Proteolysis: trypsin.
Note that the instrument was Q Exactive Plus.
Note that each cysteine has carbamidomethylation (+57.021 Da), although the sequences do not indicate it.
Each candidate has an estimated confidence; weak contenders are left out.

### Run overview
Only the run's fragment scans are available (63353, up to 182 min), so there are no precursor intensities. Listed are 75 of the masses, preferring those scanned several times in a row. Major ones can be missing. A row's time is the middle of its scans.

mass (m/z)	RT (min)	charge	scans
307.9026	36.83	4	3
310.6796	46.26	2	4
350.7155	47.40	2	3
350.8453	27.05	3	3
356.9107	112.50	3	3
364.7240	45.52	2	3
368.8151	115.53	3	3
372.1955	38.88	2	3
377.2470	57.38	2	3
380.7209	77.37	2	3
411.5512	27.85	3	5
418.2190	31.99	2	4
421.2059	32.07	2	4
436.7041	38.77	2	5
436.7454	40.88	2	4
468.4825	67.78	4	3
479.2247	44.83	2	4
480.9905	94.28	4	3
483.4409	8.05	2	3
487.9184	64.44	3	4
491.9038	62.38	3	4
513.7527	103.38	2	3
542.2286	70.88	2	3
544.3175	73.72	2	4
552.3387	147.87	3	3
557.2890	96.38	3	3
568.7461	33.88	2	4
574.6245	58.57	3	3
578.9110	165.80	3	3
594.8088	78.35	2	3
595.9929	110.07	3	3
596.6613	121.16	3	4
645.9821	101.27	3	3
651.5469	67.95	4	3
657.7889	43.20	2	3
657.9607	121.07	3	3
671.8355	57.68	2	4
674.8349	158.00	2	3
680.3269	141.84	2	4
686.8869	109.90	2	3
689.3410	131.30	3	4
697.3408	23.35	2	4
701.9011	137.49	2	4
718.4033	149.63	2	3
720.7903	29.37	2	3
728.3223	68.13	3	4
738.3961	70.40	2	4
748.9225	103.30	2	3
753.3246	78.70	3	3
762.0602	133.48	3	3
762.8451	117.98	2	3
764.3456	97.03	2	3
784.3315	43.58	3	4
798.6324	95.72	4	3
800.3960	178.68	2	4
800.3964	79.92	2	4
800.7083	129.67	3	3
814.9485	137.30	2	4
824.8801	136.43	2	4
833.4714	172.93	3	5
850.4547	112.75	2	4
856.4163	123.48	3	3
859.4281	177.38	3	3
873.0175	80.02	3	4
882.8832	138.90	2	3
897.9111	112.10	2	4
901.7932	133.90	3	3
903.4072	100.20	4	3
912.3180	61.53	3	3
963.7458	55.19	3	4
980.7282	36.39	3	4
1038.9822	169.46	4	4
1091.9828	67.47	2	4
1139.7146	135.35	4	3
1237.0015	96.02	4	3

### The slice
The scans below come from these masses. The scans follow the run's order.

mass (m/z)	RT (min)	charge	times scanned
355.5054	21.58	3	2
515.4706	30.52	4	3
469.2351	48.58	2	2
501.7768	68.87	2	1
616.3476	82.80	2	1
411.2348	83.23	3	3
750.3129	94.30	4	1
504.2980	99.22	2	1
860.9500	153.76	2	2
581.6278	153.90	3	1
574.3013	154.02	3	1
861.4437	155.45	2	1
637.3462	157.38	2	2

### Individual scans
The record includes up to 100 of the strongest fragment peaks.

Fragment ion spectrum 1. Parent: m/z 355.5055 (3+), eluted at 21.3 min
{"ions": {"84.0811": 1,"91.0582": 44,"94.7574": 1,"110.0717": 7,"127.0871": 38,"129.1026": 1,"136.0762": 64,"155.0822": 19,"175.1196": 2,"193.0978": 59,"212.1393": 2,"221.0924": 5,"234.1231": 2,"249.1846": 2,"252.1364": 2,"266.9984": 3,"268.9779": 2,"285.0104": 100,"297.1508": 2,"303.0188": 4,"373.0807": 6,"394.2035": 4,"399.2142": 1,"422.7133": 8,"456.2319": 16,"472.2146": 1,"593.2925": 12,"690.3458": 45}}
Peak assignments: 175.1196 y1 +R, 399.2142 y3 +HS, 456.2319 y4 +G, 593.2925 y5 +H, 297.1508 y5(2+), 690.3458 y6 +P, 394.2035 y7(2+) +P, 422.7133 y8(2+) +G, 221.0924 b2 +GY, 472.2146 b5 +GPP, 193.0978 a2, 127.0871 int GP-CO, 155.0822 int GP, 252.1364 int GPP, 110.0717 Imm-H, 136.0762 Imm-Y
Sequence: GYGPPHGHSR
Confidence in the match: 99%
Also possible: none close

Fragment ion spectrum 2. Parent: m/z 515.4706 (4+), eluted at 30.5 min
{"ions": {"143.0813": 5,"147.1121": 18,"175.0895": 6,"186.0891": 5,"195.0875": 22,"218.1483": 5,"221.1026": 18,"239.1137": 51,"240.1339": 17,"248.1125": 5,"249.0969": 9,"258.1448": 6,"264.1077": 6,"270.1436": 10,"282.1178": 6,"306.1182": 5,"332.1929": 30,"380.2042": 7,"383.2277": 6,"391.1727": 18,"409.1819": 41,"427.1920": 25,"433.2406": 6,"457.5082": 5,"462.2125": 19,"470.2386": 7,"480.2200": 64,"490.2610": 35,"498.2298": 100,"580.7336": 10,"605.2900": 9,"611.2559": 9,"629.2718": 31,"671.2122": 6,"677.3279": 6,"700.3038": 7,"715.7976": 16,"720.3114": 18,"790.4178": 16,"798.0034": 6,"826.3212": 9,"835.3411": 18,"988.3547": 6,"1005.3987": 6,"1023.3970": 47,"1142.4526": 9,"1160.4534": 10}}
Peak assignments: -
Sequence: unknown

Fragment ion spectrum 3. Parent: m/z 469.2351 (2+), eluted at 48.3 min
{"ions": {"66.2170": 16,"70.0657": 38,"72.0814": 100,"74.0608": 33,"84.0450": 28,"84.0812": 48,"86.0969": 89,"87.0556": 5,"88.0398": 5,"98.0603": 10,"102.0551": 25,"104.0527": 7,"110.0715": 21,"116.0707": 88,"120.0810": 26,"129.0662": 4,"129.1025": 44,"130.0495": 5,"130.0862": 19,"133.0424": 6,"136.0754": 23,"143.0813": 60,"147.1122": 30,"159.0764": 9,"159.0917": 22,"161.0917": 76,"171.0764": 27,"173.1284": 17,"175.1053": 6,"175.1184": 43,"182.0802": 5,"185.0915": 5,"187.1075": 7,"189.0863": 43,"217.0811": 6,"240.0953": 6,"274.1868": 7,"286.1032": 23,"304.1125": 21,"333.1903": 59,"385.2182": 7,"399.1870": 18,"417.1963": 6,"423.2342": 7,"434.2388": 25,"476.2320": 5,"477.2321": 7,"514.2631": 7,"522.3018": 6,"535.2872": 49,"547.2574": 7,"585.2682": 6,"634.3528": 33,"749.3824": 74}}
Peak assignments: 147.1122 y1 +K, 333.1903 y2 +W, 434.2388 y3 +T, 535.2872 y4 +T, 634.3528 y5 +V, 749.3824 y6 +D, 189.0863 b2 +ST, 304.1125 b3 +D, 129.1025 y1-H2O, 130.0862 y1-NH3, 171.0764 b2-H2O, 286.1032 b3-H2O, 161.0917 a2, 217.0811 int TD, 417.1963 int TDVT, 72.0814 Imm-V, 74.0608 Imm-T, 84.0812 Imm-K-NH3, 88.0398 Imm-D, 159.0917 Imm-W
Sequence: STDVTTWK
Confidence in the match: 99%
Also possible: none close

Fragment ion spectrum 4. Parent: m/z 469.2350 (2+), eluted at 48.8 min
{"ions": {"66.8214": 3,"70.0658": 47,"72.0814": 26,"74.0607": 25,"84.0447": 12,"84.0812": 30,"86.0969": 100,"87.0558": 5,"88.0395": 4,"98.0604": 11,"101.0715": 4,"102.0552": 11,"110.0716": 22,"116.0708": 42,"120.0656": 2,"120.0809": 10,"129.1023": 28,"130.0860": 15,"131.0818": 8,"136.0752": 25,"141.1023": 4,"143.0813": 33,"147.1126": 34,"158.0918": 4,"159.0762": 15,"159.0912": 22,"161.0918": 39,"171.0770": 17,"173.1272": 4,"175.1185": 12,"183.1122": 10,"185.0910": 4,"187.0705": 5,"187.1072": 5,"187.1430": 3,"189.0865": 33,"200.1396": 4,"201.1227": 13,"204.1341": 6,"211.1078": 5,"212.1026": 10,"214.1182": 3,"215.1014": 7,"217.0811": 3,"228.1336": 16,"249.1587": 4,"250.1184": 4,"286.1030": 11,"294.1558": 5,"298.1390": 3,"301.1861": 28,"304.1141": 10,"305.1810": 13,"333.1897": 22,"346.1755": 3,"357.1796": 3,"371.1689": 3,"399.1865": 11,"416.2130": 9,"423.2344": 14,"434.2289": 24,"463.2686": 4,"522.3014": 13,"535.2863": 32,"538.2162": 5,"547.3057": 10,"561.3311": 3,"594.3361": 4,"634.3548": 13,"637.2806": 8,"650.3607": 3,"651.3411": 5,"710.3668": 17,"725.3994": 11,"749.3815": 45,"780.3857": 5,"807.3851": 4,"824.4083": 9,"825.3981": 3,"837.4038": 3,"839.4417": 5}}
The same precursor as scan 3. Shared peaks include that scan's b2, b3, y1, y2, y4, y5 and y6.
Peak assignments: 147.1126 y1 +K, 333.1897 y2 +W, 535.2863 y4 +TT, 634.3548 y5 +V, 749.3815 y6 +D, 189.0865 b2 +ST, 304.1141 b3 +D, 129.1023 y1-H2O, 130.0860 y1-NH3, 171.0770 b2-H2O, 286.1030 b3-H2O, 161.0918 a2, 72.0814 Imm-V, 74.0607 Imm-T, 84.0812 Imm-K-NH3, 88.0395 Imm-D, 159.0912 Imm-W
Sequence: STDVTTWK
Confidence in the match: 98%
Also possible: none close

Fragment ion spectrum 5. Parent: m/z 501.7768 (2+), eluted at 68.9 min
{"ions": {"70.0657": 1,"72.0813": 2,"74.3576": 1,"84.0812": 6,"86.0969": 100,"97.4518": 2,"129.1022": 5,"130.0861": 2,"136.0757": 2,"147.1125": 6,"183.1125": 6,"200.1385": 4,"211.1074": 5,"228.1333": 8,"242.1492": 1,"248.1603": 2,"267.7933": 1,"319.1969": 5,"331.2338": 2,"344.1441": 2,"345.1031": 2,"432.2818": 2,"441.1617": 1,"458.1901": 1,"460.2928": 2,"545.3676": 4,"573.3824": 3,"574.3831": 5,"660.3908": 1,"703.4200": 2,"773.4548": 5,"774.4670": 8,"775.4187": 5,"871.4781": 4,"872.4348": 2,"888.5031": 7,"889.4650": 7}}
Peak assignments: 147.1125 y1 +K, 248.1603 y2 +T, 319.1969 y3 +A, 432.2818 y4 +L, 545.3676 y5 +L, 660.3908 y6 +D, 775.4187 y7 +D, 889.4650 y8 +N, 228.1333 b2 +IN, 458.1901 b4 +DD, 129.1022 y1-H2O, 130.0861 y1-NH3, 872.4348 y8-NH3, 211.1074 b2-NH3, 441.1617 b4-NH3, 200.1385 a2, 344.1441 int DDL, 345.1031 int NDD, 84.0812 Imm-K-NH3, 86.0969 Imm-L/I
Sequence: INDDLLATK
Confidence in the match: 99%
Also possible: none close

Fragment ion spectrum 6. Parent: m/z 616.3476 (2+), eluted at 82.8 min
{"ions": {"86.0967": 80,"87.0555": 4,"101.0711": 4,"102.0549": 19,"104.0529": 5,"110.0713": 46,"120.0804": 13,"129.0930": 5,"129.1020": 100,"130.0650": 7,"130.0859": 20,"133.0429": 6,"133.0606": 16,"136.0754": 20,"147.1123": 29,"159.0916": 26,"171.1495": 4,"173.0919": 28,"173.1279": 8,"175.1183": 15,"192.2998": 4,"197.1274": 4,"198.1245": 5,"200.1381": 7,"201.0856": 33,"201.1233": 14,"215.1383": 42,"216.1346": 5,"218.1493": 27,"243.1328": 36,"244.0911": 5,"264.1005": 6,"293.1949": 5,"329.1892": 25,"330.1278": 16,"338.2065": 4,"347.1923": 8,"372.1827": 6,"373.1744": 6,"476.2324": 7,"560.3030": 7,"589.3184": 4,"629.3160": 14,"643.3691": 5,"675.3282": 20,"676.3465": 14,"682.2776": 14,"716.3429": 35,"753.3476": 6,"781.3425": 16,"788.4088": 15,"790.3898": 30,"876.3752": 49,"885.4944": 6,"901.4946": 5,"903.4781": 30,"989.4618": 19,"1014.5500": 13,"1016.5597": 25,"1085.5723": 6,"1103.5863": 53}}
Peak assignments: 147.1123 y1 +K, 218.1493 y2 +A, 347.1923 y3 +E, 476.2324 y4 +E, 589.3184 y5 +L, 676.3465 y6 +S, 790.3898 y7 +N, 903.4781 y8 +L, 1016.5597 y9 +L, 1103.5863 y10 +S, 216.1346 b2 +KS, 643.3691 b6, 885.4944 b8 +LE, 1014.5500 b9 +E, 1085.5723 b10 +A, 129.1020 y1-H2O, 130.0859 y1-NH3, 200.1381 y2-H2O, 201.1233 y2-NH3, 198.1245 b2-H2O, 330.1278 int EEA, 86.0967 Imm-L/I, 87.0555 Imm-N, 102.0549 Imm-E
Sequence: KSLLNSLEEAK
Confidence in the match: 99%
Also possible: none close
Likely interfering peptide: EIICSWNPGR (2+), giving 175.1183 y1, 243.1328 b2, 329.1892 y3, 629.3160 y5, 716.3429 y6, 876.3752 y7, 989.4618 y8

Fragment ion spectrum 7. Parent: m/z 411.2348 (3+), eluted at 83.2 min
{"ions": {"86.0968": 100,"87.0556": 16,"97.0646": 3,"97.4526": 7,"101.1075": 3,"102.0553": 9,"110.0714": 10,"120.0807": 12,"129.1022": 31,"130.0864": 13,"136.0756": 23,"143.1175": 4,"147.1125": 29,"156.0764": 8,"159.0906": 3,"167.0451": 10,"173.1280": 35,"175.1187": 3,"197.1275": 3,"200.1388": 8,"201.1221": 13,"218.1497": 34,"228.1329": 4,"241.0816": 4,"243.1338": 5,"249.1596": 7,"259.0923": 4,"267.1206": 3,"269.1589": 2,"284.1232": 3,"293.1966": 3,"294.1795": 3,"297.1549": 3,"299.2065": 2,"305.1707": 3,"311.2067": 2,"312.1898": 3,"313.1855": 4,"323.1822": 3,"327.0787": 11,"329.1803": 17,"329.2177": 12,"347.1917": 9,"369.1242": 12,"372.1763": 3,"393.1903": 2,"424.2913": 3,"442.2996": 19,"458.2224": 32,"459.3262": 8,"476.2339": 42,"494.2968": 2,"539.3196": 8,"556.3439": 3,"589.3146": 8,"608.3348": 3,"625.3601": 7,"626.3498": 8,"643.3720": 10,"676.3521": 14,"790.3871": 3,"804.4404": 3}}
Same neutral mass as scan 6, in a different charge state and at about the same time. The peaks in common include that scan's b6, y1, y2, y3, y4, y5, y6 and y7.
Peak assignments: 147.1125 y1 +K, 218.1497 y2 +A, 347.1917 y3 +E, 476.2339 y4 +E, 589.3146 y5 +L, 676.3521 y6 +S, 790.3871 y7 +N, 329.2177 b3 +KSL, 442.2996 b4 +L, 556.3439 b5 +N, 643.3720 b6 +S, 129.1022 y1-H2O, 130.0864 y1-NH3, 200.1388 y2-H2O, 201.1221 y2-NH3, 329.1803 y3-H2O, 458.2224 y4-H2O, 311.2067 b3-H2O, 312.1898 b3-NH3, 424.2913 b4-H2O, 539.3196 b5-NH3, 625.3601 b6-H2O, 626.3498 b6-NH3, 313.1855 b6-H2O(2+), 101.1075 a1, 228.1329 int LN, 241.0816 int EE-H2O, 243.1338 int LE, 259.0923 int EE, 372.1763 int LEE, 86.0968 Imm-L/I, 87.0556 Imm-N, 102.0553 Imm-E
Sequence: KSLLNSLEEAK
Confidence in the match: 99%
Also possible: none close

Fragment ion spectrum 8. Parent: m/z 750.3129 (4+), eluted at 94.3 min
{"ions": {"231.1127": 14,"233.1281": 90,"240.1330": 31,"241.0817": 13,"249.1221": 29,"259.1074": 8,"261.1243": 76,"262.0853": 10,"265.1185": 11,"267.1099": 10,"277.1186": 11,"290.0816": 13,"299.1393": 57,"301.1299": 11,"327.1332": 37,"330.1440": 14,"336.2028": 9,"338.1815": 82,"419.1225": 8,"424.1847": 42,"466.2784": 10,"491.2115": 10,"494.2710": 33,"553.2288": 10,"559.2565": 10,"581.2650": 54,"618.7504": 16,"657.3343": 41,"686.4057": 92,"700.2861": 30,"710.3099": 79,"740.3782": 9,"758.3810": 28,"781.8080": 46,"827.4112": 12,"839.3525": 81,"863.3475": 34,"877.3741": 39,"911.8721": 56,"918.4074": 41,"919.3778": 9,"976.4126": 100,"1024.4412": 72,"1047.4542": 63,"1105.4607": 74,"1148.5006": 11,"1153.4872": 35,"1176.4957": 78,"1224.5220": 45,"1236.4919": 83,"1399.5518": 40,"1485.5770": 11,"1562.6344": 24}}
Peak assignments: 338.1815 y2 +YR, 581.2650 y5 +GGE, 710.3099 y6 +E, 839.3525 y7 +E, 976.4126 y8 +H, 1105.4607 y9 +E, 553.2288 y9(2+), 1236.4919 y10 +M, 618.7504 y10(2+), 1399.5518 y11 +Y, 700.2861 y11(2+), 1562.6344 y12 +Y, 781.8080 y12(2+), 863.3475 y13(2+) +Y, 911.8721 y14(2+) +P, 494.2710 b5, 657.3343 b6 +Y, 758.3810 b7 +T, 918.4074 b8 +C, 1047.4542 b9 +E, 1176.4957 b10 +E, 240.1330 b3-H2O, 740.3782 b7-H2O, 466.2784 a5, 1148.5006 a10, 233.1281 int PY-CO, 261.1243 int PY, 262.0853 int TC, 265.1185 int YT, 267.1099 int EH, 290.0816 int CE, 299.1393 int YY-CO, 301.1299 int HY, 327.1332 int YY, 336.2028 int VVH, 419.1225 int CEE, 424.1847 int PYY
Sequence: GTVVHYTCEEPYYYMEHEEGGEYR
Confidence in the match: 99%
Also possible: none close

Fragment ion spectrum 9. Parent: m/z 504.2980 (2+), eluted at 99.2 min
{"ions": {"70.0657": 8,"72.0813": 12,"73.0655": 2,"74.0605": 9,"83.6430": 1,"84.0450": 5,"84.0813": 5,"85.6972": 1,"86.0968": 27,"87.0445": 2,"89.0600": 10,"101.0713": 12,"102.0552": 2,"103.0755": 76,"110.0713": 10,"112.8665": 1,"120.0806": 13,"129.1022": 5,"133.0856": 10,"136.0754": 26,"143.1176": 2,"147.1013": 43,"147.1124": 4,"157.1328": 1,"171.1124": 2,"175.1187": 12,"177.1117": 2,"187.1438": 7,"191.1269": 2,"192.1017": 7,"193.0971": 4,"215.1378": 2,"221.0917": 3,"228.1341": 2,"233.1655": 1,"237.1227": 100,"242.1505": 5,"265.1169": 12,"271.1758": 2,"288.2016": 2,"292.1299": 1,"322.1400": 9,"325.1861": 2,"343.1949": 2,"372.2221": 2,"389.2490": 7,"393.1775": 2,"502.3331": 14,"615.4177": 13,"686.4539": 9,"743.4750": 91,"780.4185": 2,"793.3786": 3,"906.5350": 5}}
Peak assignments: 175.1187 y1 +R, 288.2016 y2 +L, 389.2490 y3 +T, 502.3331 y4 +L, 615.4177 y5 +I, 686.4539 y6 +A, 743.4750 y7 +G, 906.5350 y8 +Y, 265.1169 b2 +TY, 322.1400 b3 +G, 393.1775 b4 +A, 271.1758 y2-NH3, 372.2221 y3-NH3, 74.0605 a1, 237.1227 a2, 187.1438 int LT-CO, 193.0971 int YG-CO, 215.1378 int LT, 221.0917 int YG, 242.1505 int GAI, 292.1299 int YGA, 86.0968 Imm-L/I, 136.0754 Imm-Y
Sequence: TYGAILTLR
Confidence in the match: 99%
Also possible: none close

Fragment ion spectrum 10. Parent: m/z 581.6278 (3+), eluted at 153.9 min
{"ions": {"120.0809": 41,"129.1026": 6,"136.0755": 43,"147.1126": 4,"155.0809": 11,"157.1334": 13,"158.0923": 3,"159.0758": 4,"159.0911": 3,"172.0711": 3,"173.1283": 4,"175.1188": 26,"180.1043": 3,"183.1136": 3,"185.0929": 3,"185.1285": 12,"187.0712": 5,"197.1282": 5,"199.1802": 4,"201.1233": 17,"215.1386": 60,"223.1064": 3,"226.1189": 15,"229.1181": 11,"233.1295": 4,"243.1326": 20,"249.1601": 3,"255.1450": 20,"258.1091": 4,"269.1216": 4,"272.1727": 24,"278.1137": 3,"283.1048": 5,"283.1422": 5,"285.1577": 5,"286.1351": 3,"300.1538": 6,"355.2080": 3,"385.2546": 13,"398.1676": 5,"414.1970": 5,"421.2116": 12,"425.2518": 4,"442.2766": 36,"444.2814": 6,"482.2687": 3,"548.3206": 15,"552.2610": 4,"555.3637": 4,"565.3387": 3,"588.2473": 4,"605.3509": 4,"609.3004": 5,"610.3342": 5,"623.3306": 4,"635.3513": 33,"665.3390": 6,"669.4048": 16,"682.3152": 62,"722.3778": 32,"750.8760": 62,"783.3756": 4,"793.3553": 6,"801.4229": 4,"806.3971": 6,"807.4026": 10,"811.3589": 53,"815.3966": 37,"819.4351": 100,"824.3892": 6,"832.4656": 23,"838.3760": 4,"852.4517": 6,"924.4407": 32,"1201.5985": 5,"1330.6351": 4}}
Peak assignments: 175.1188 y1 +R, 272.1727 y2 +P, 385.2546 y3 +L, 548.3206 y4 +Y, 635.3513 y5 +S, 722.3778 y6 +S, 819.4351 y7 +P, 552.2610 y9(2+) +FD[Cation:Na], 665.3390 y11(2+) +LI, 750.8760 y13(2+) +GN, 815.3966 y14(2+) +E, 243.1326 b2 +IE, 300.1538 b3 +G, 414.1970 b4 +N, 924.4407 b8, 158.0923 y1-NH3, 255.1450 y2-NH3, 801.4229 y7-H2O, 806.3971 y14-H2O(2+), 215.1386 a2, 159.0758 int EG-CO, 172.0711 int GN, 185.0929 int PS, 187.0712 int EG, 285.1577 int GNL, 398.1676 int IFD[Cation:Na], 120.0809 Imm-F, 136.0755 Imm-Y
Sequence: IEGNLIFDPSSYLPR + a sodium ion in place of a proton (+21.982 Da) (site open)
Confidence in the match: 90%
Also possible: none close

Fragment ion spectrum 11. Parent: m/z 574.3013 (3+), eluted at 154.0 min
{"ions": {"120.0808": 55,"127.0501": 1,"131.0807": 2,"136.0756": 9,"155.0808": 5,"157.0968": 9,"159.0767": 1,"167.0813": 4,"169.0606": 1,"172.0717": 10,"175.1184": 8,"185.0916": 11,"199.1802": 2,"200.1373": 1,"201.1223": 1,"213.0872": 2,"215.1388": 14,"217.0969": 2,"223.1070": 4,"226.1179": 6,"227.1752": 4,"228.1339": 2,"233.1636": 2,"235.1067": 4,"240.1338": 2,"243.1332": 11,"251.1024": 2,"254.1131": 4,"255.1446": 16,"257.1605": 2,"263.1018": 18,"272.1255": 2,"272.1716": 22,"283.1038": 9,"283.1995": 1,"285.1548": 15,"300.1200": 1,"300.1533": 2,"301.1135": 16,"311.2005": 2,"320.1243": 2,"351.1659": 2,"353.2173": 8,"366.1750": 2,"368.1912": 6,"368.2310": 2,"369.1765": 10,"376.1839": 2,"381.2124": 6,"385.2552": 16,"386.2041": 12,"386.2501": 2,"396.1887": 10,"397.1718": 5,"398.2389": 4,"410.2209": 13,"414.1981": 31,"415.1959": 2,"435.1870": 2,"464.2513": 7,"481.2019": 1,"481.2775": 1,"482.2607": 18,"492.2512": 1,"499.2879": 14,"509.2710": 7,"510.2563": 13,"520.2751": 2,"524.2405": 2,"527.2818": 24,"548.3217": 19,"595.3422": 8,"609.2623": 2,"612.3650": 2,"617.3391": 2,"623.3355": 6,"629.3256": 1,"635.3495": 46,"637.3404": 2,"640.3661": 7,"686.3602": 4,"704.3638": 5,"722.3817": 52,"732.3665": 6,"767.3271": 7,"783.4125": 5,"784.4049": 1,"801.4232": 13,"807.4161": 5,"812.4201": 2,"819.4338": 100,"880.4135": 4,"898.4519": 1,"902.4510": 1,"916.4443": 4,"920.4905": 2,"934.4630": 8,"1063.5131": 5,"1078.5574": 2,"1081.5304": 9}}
Compared with scan 10, the neutral mass is about 21.98 Da lighter. Recurring here: that scan's b4, y1, y2, y3, y4, y5, y6 and y7.
Peak assignments: 175.1184 y1 +R, 272.1716 y2 +P, 385.2552 y3 +L, 548.3217 y4 +Y, 635.3495 y5 +S, 722.3817 y6 +S, 819.4338 y7 +P, 410.2209 y7(2+), 934.4630 y8 +D, 1081.5304 y9 +F, 243.1332 b2 +IE, 300.1533 b3 +G, 414.1981 b4 +N, 527.2818 b5 +L, 640.3661 b6 +I, 255.1446 y2-NH3, 368.2310 y3-NH3, 617.3391 y5-H2O, 801.4232 y7-H2O, 916.4443 y8-H2O, 1063.5131 y9-H2O, 396.1887 b4-H2O, 397.1718 b4-NH3, 509.2710 b5-H2O, 510.2563 b5-NH3, 623.3355 b6-NH3, 215.1388 a2, 386.2041 a4, 499.2879 a5, 157.0968 int PS-CO, 167.0813 int PS-H2O, 172.0717 int GN, 185.0916 int PS, 199.1802 int LI-CO, 200.1373 int NL-CO, 213.0872 int DP, 223.1070 int SY-CO, 227.1752 int LI, 228.1339 int NL, 235.1067 int FD-CO, 251.1024 int SY, 254.1131 int PSS-H2O, 263.1018 int FD, 272.1255 int PSS, 283.1038 int EGN-H2O, 285.1548 int GNL, 300.1200 int DPS, 301.1135 int EGN, 376.1839 int IFD, 398.2389 int GNLI, 435.1870 int PSSY, 120.0808 Imm-F, 136.0756 Imm-Y
Sequence: IEGNLIFDPSSYLPR
Confidence in the match: 99%
Also possible: none close

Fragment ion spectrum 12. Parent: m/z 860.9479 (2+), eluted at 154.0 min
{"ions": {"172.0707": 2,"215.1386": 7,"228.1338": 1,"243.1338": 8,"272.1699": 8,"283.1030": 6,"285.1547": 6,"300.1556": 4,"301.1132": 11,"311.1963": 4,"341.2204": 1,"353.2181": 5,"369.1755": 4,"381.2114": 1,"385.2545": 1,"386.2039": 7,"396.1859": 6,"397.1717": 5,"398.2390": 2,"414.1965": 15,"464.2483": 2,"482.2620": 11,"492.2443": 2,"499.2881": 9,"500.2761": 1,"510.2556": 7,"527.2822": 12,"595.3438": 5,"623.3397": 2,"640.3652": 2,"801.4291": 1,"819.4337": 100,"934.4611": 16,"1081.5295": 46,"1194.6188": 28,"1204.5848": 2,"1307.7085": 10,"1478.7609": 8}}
The same neutral mass as scan 11, at another charge and at about the same time. Recurring here: scan 11's b4, b5, b6, y2, y3, y7, y8 and y9.
Peak assignments: 272.1699 y2 +PR, 385.2545 y3 +L, 819.4337 y7, 934.4611 y8 +D, 1081.5295 y9 +F, 1194.6188 y10 +I, 1307.7085 y11 +L, 1478.7609 y13 +GN, 243.1338 b2 +IE, 300.1556 b3 +G, 414.1965 b4 +N, 527.2822 b5 +L, 640.3652 b6 +I, 801.4291 y7-H2O, 396.1859 b4-H2O, 397.1717 b4-NH3, 510.2556 b5-NH3, 623.3397 b6-NH3, 215.1386 a2, 386.2039 a4, 499.2881 a5, 172.0707 int GN, 228.1338 int NL, 283.1030 int EGN-H2O, 285.1547 int GNL, 301.1132 int EGN, 341.2204 int NLI, 398.2390 int GNLI
Sequence: IEGNLIFDPSSYLPR
Confidence in the match: 99%
Also possible: none close

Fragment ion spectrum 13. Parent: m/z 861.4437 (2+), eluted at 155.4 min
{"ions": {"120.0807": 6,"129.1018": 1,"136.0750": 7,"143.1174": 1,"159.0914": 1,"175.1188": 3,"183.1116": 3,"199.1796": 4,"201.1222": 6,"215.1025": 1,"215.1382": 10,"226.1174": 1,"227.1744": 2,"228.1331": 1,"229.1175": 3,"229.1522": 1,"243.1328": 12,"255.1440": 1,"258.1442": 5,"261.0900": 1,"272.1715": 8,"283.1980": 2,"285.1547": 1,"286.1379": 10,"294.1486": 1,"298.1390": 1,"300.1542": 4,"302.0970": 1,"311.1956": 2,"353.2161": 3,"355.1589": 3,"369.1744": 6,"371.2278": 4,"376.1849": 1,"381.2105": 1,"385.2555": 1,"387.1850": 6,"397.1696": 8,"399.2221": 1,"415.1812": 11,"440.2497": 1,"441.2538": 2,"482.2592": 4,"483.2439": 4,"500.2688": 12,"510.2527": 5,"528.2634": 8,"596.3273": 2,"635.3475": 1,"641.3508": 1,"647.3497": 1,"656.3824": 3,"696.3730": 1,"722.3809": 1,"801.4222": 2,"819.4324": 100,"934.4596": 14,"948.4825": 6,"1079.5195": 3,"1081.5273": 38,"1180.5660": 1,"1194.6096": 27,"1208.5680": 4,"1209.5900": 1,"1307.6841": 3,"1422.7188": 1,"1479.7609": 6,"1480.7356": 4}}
Relative to scan 11, this peptide measures about 0.99 Da heavier. Shared peaks include scan 11's y1, y2, y3, y5, y6, y7, y8 and y9. Shifted by that mass: that scan's b4 to 415.1812, b5 to 528.2634, b6 to 641.3508.
Peak assignments: 175.1188 y1 +R, 272.1715 y2 +P, 385.2555 y3 +L, 635.3475 y5 +SY, 722.3809 y6 +S, 819.4324 y7 +P, 934.4596 y8 +D, 1081.5273 y9 +F, 1194.6096 y10 +I, 1307.6841 y11 +L, 1422.7188 y12 +N[Deamidated], 243.1328 b2 +IE, 300.1542 b3 +G, 415.1812 b4 +N[Deamidated], 528.2634 b5 +L, 641.3508 b6 +I, 255.1440 y2-NH3, 801.4222 y7-H2O, 397.1696 b4-H2O, 510.2527 b5-H2O, 215.1382 a2, 387.1850 a4, 500.2688 a5, 199.1796 int LI-CO, 201.1222 int N[Deamidated]L-CO, 227.1744 int LI, 229.1175 int N[Deamidated]L, 286.1379 int GN[Deamidated]L, 302.0970 int EGN[Deamidated], 376.1849 int IFD, 399.2221 int GN[Deamidated]LI, 120.0807 Imm-F, 136.0750 Imm-Y
Sequence: IEGN[Deamidated]LIFDPSSYLPR
Confidence in the match: 99%
Also possible: none close

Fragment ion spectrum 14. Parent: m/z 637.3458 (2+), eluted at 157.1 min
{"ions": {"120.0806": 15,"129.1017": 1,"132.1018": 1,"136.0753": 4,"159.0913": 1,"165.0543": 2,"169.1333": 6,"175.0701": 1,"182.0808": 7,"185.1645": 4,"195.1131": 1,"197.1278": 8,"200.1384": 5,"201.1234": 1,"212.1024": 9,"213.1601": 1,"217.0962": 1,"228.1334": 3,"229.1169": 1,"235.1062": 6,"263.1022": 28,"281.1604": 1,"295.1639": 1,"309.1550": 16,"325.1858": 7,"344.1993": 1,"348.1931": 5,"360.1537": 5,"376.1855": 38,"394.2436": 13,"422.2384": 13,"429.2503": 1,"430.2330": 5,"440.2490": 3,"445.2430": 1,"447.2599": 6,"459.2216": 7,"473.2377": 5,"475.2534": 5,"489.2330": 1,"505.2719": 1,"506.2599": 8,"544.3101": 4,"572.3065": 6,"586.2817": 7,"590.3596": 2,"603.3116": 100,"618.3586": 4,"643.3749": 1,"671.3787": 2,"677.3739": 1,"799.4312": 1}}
Peak assignments: 182.0808 y1 +Y, 295.1639 y2 +L, 506.2599 y4 +PN, 603.3116 y5 +P, 799.4312 y7 +PV, 263.1022 b2 +FD, 376.1855 b3 +L, 475.2534 b4 +V, 572.3065 b5 +P, 671.3787 b6 +V, 489.2330 y4-NH3, 586.2817 y5-NH3, 235.1062 a2, 348.1931 a3, 447.2599 a4, 544.3101 a5, 643.3749 a6, 169.1333 int VP-CO, 185.1645 int LV-CO, 195.1131 int PP, 197.1278 int VP, 200.1384 int NL-CO, 201.1234 int DL-CO, 212.1024 int PN, 213.1601 int LV, 228.1334 int NL, 229.1169 int DL, 309.1550 int PPN, 325.1858 int PNL, 422.2384 int PPNL, 505.2719 int PVPPN, 618.3586 int PVPPNL, 120.0806 Imm-F, 136.0753 Imm-Y
Sequence: FDLVPVPPNLY
Confidence in the match: 99%
Also possible: none close

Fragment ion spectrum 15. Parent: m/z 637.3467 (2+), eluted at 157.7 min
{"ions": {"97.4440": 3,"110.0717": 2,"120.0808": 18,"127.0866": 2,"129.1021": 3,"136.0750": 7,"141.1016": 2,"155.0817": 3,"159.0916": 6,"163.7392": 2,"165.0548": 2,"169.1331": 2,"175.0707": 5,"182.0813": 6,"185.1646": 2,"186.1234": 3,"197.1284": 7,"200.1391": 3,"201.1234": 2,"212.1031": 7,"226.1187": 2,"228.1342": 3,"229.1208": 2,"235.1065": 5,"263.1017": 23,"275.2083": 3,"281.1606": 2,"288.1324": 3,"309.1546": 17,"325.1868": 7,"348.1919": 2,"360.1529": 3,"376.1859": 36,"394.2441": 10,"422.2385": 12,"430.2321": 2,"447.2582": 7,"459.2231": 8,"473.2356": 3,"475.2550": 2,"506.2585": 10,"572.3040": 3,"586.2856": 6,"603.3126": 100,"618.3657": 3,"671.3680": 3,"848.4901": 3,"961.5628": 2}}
Same precursor as scan 14. The peaks in common include that scan's b2, b3, b4, b5, b6, y1, y4 and y5.
Peak assignments: 182.0813 y1 +Y, 506.2585 y4 +PNL, 603.3126 y5 +P, 263.1017 b2 +FD, 376.1859 b3 +L, 475.2550 b4 +V, 572.3040 b5 +P, 671.3680 b6 +V, 586.2856 y5-NH3, 235.1065 a2, 348.1919 a3, 447.2582 a4, 169.1331 int VP-CO, 197.1284 int VP, 200.1391 int NL-CO, 212.1031 int PN, 228.1342 int NL, 309.1546 int PPN, 325.1868 int PNL, 422.2385 int PPNL, 120.0808 Imm-F, 136.0750 Imm-Y
Sequence: FDLVPVPPNLY
Confidence in the match: 99%
Also possible: none close

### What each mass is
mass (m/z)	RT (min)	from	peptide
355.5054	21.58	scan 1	GYGPPHGHSR
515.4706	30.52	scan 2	no label
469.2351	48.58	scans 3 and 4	STDVTTWK
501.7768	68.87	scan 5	INDDLLATK
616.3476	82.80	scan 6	KSLLNSLEEAK
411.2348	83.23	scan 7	KSLLNSLEEAK
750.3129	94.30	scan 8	GTVVHYTCEEPYYYMEHEEGGEYR
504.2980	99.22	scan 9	TYGAILTLR
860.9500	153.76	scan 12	IEGNLIFDPSSYLPR
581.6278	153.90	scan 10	IEGNLIFDPSSYLPR with a sodium ion in place of a proton (+21.982 Da) (unlocalised)
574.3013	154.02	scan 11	IEGNLIFDPSSYLPR
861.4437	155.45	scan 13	IEGN[Deamidated]LIFDPSSYLPR
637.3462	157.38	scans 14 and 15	FDLVPVPPNLY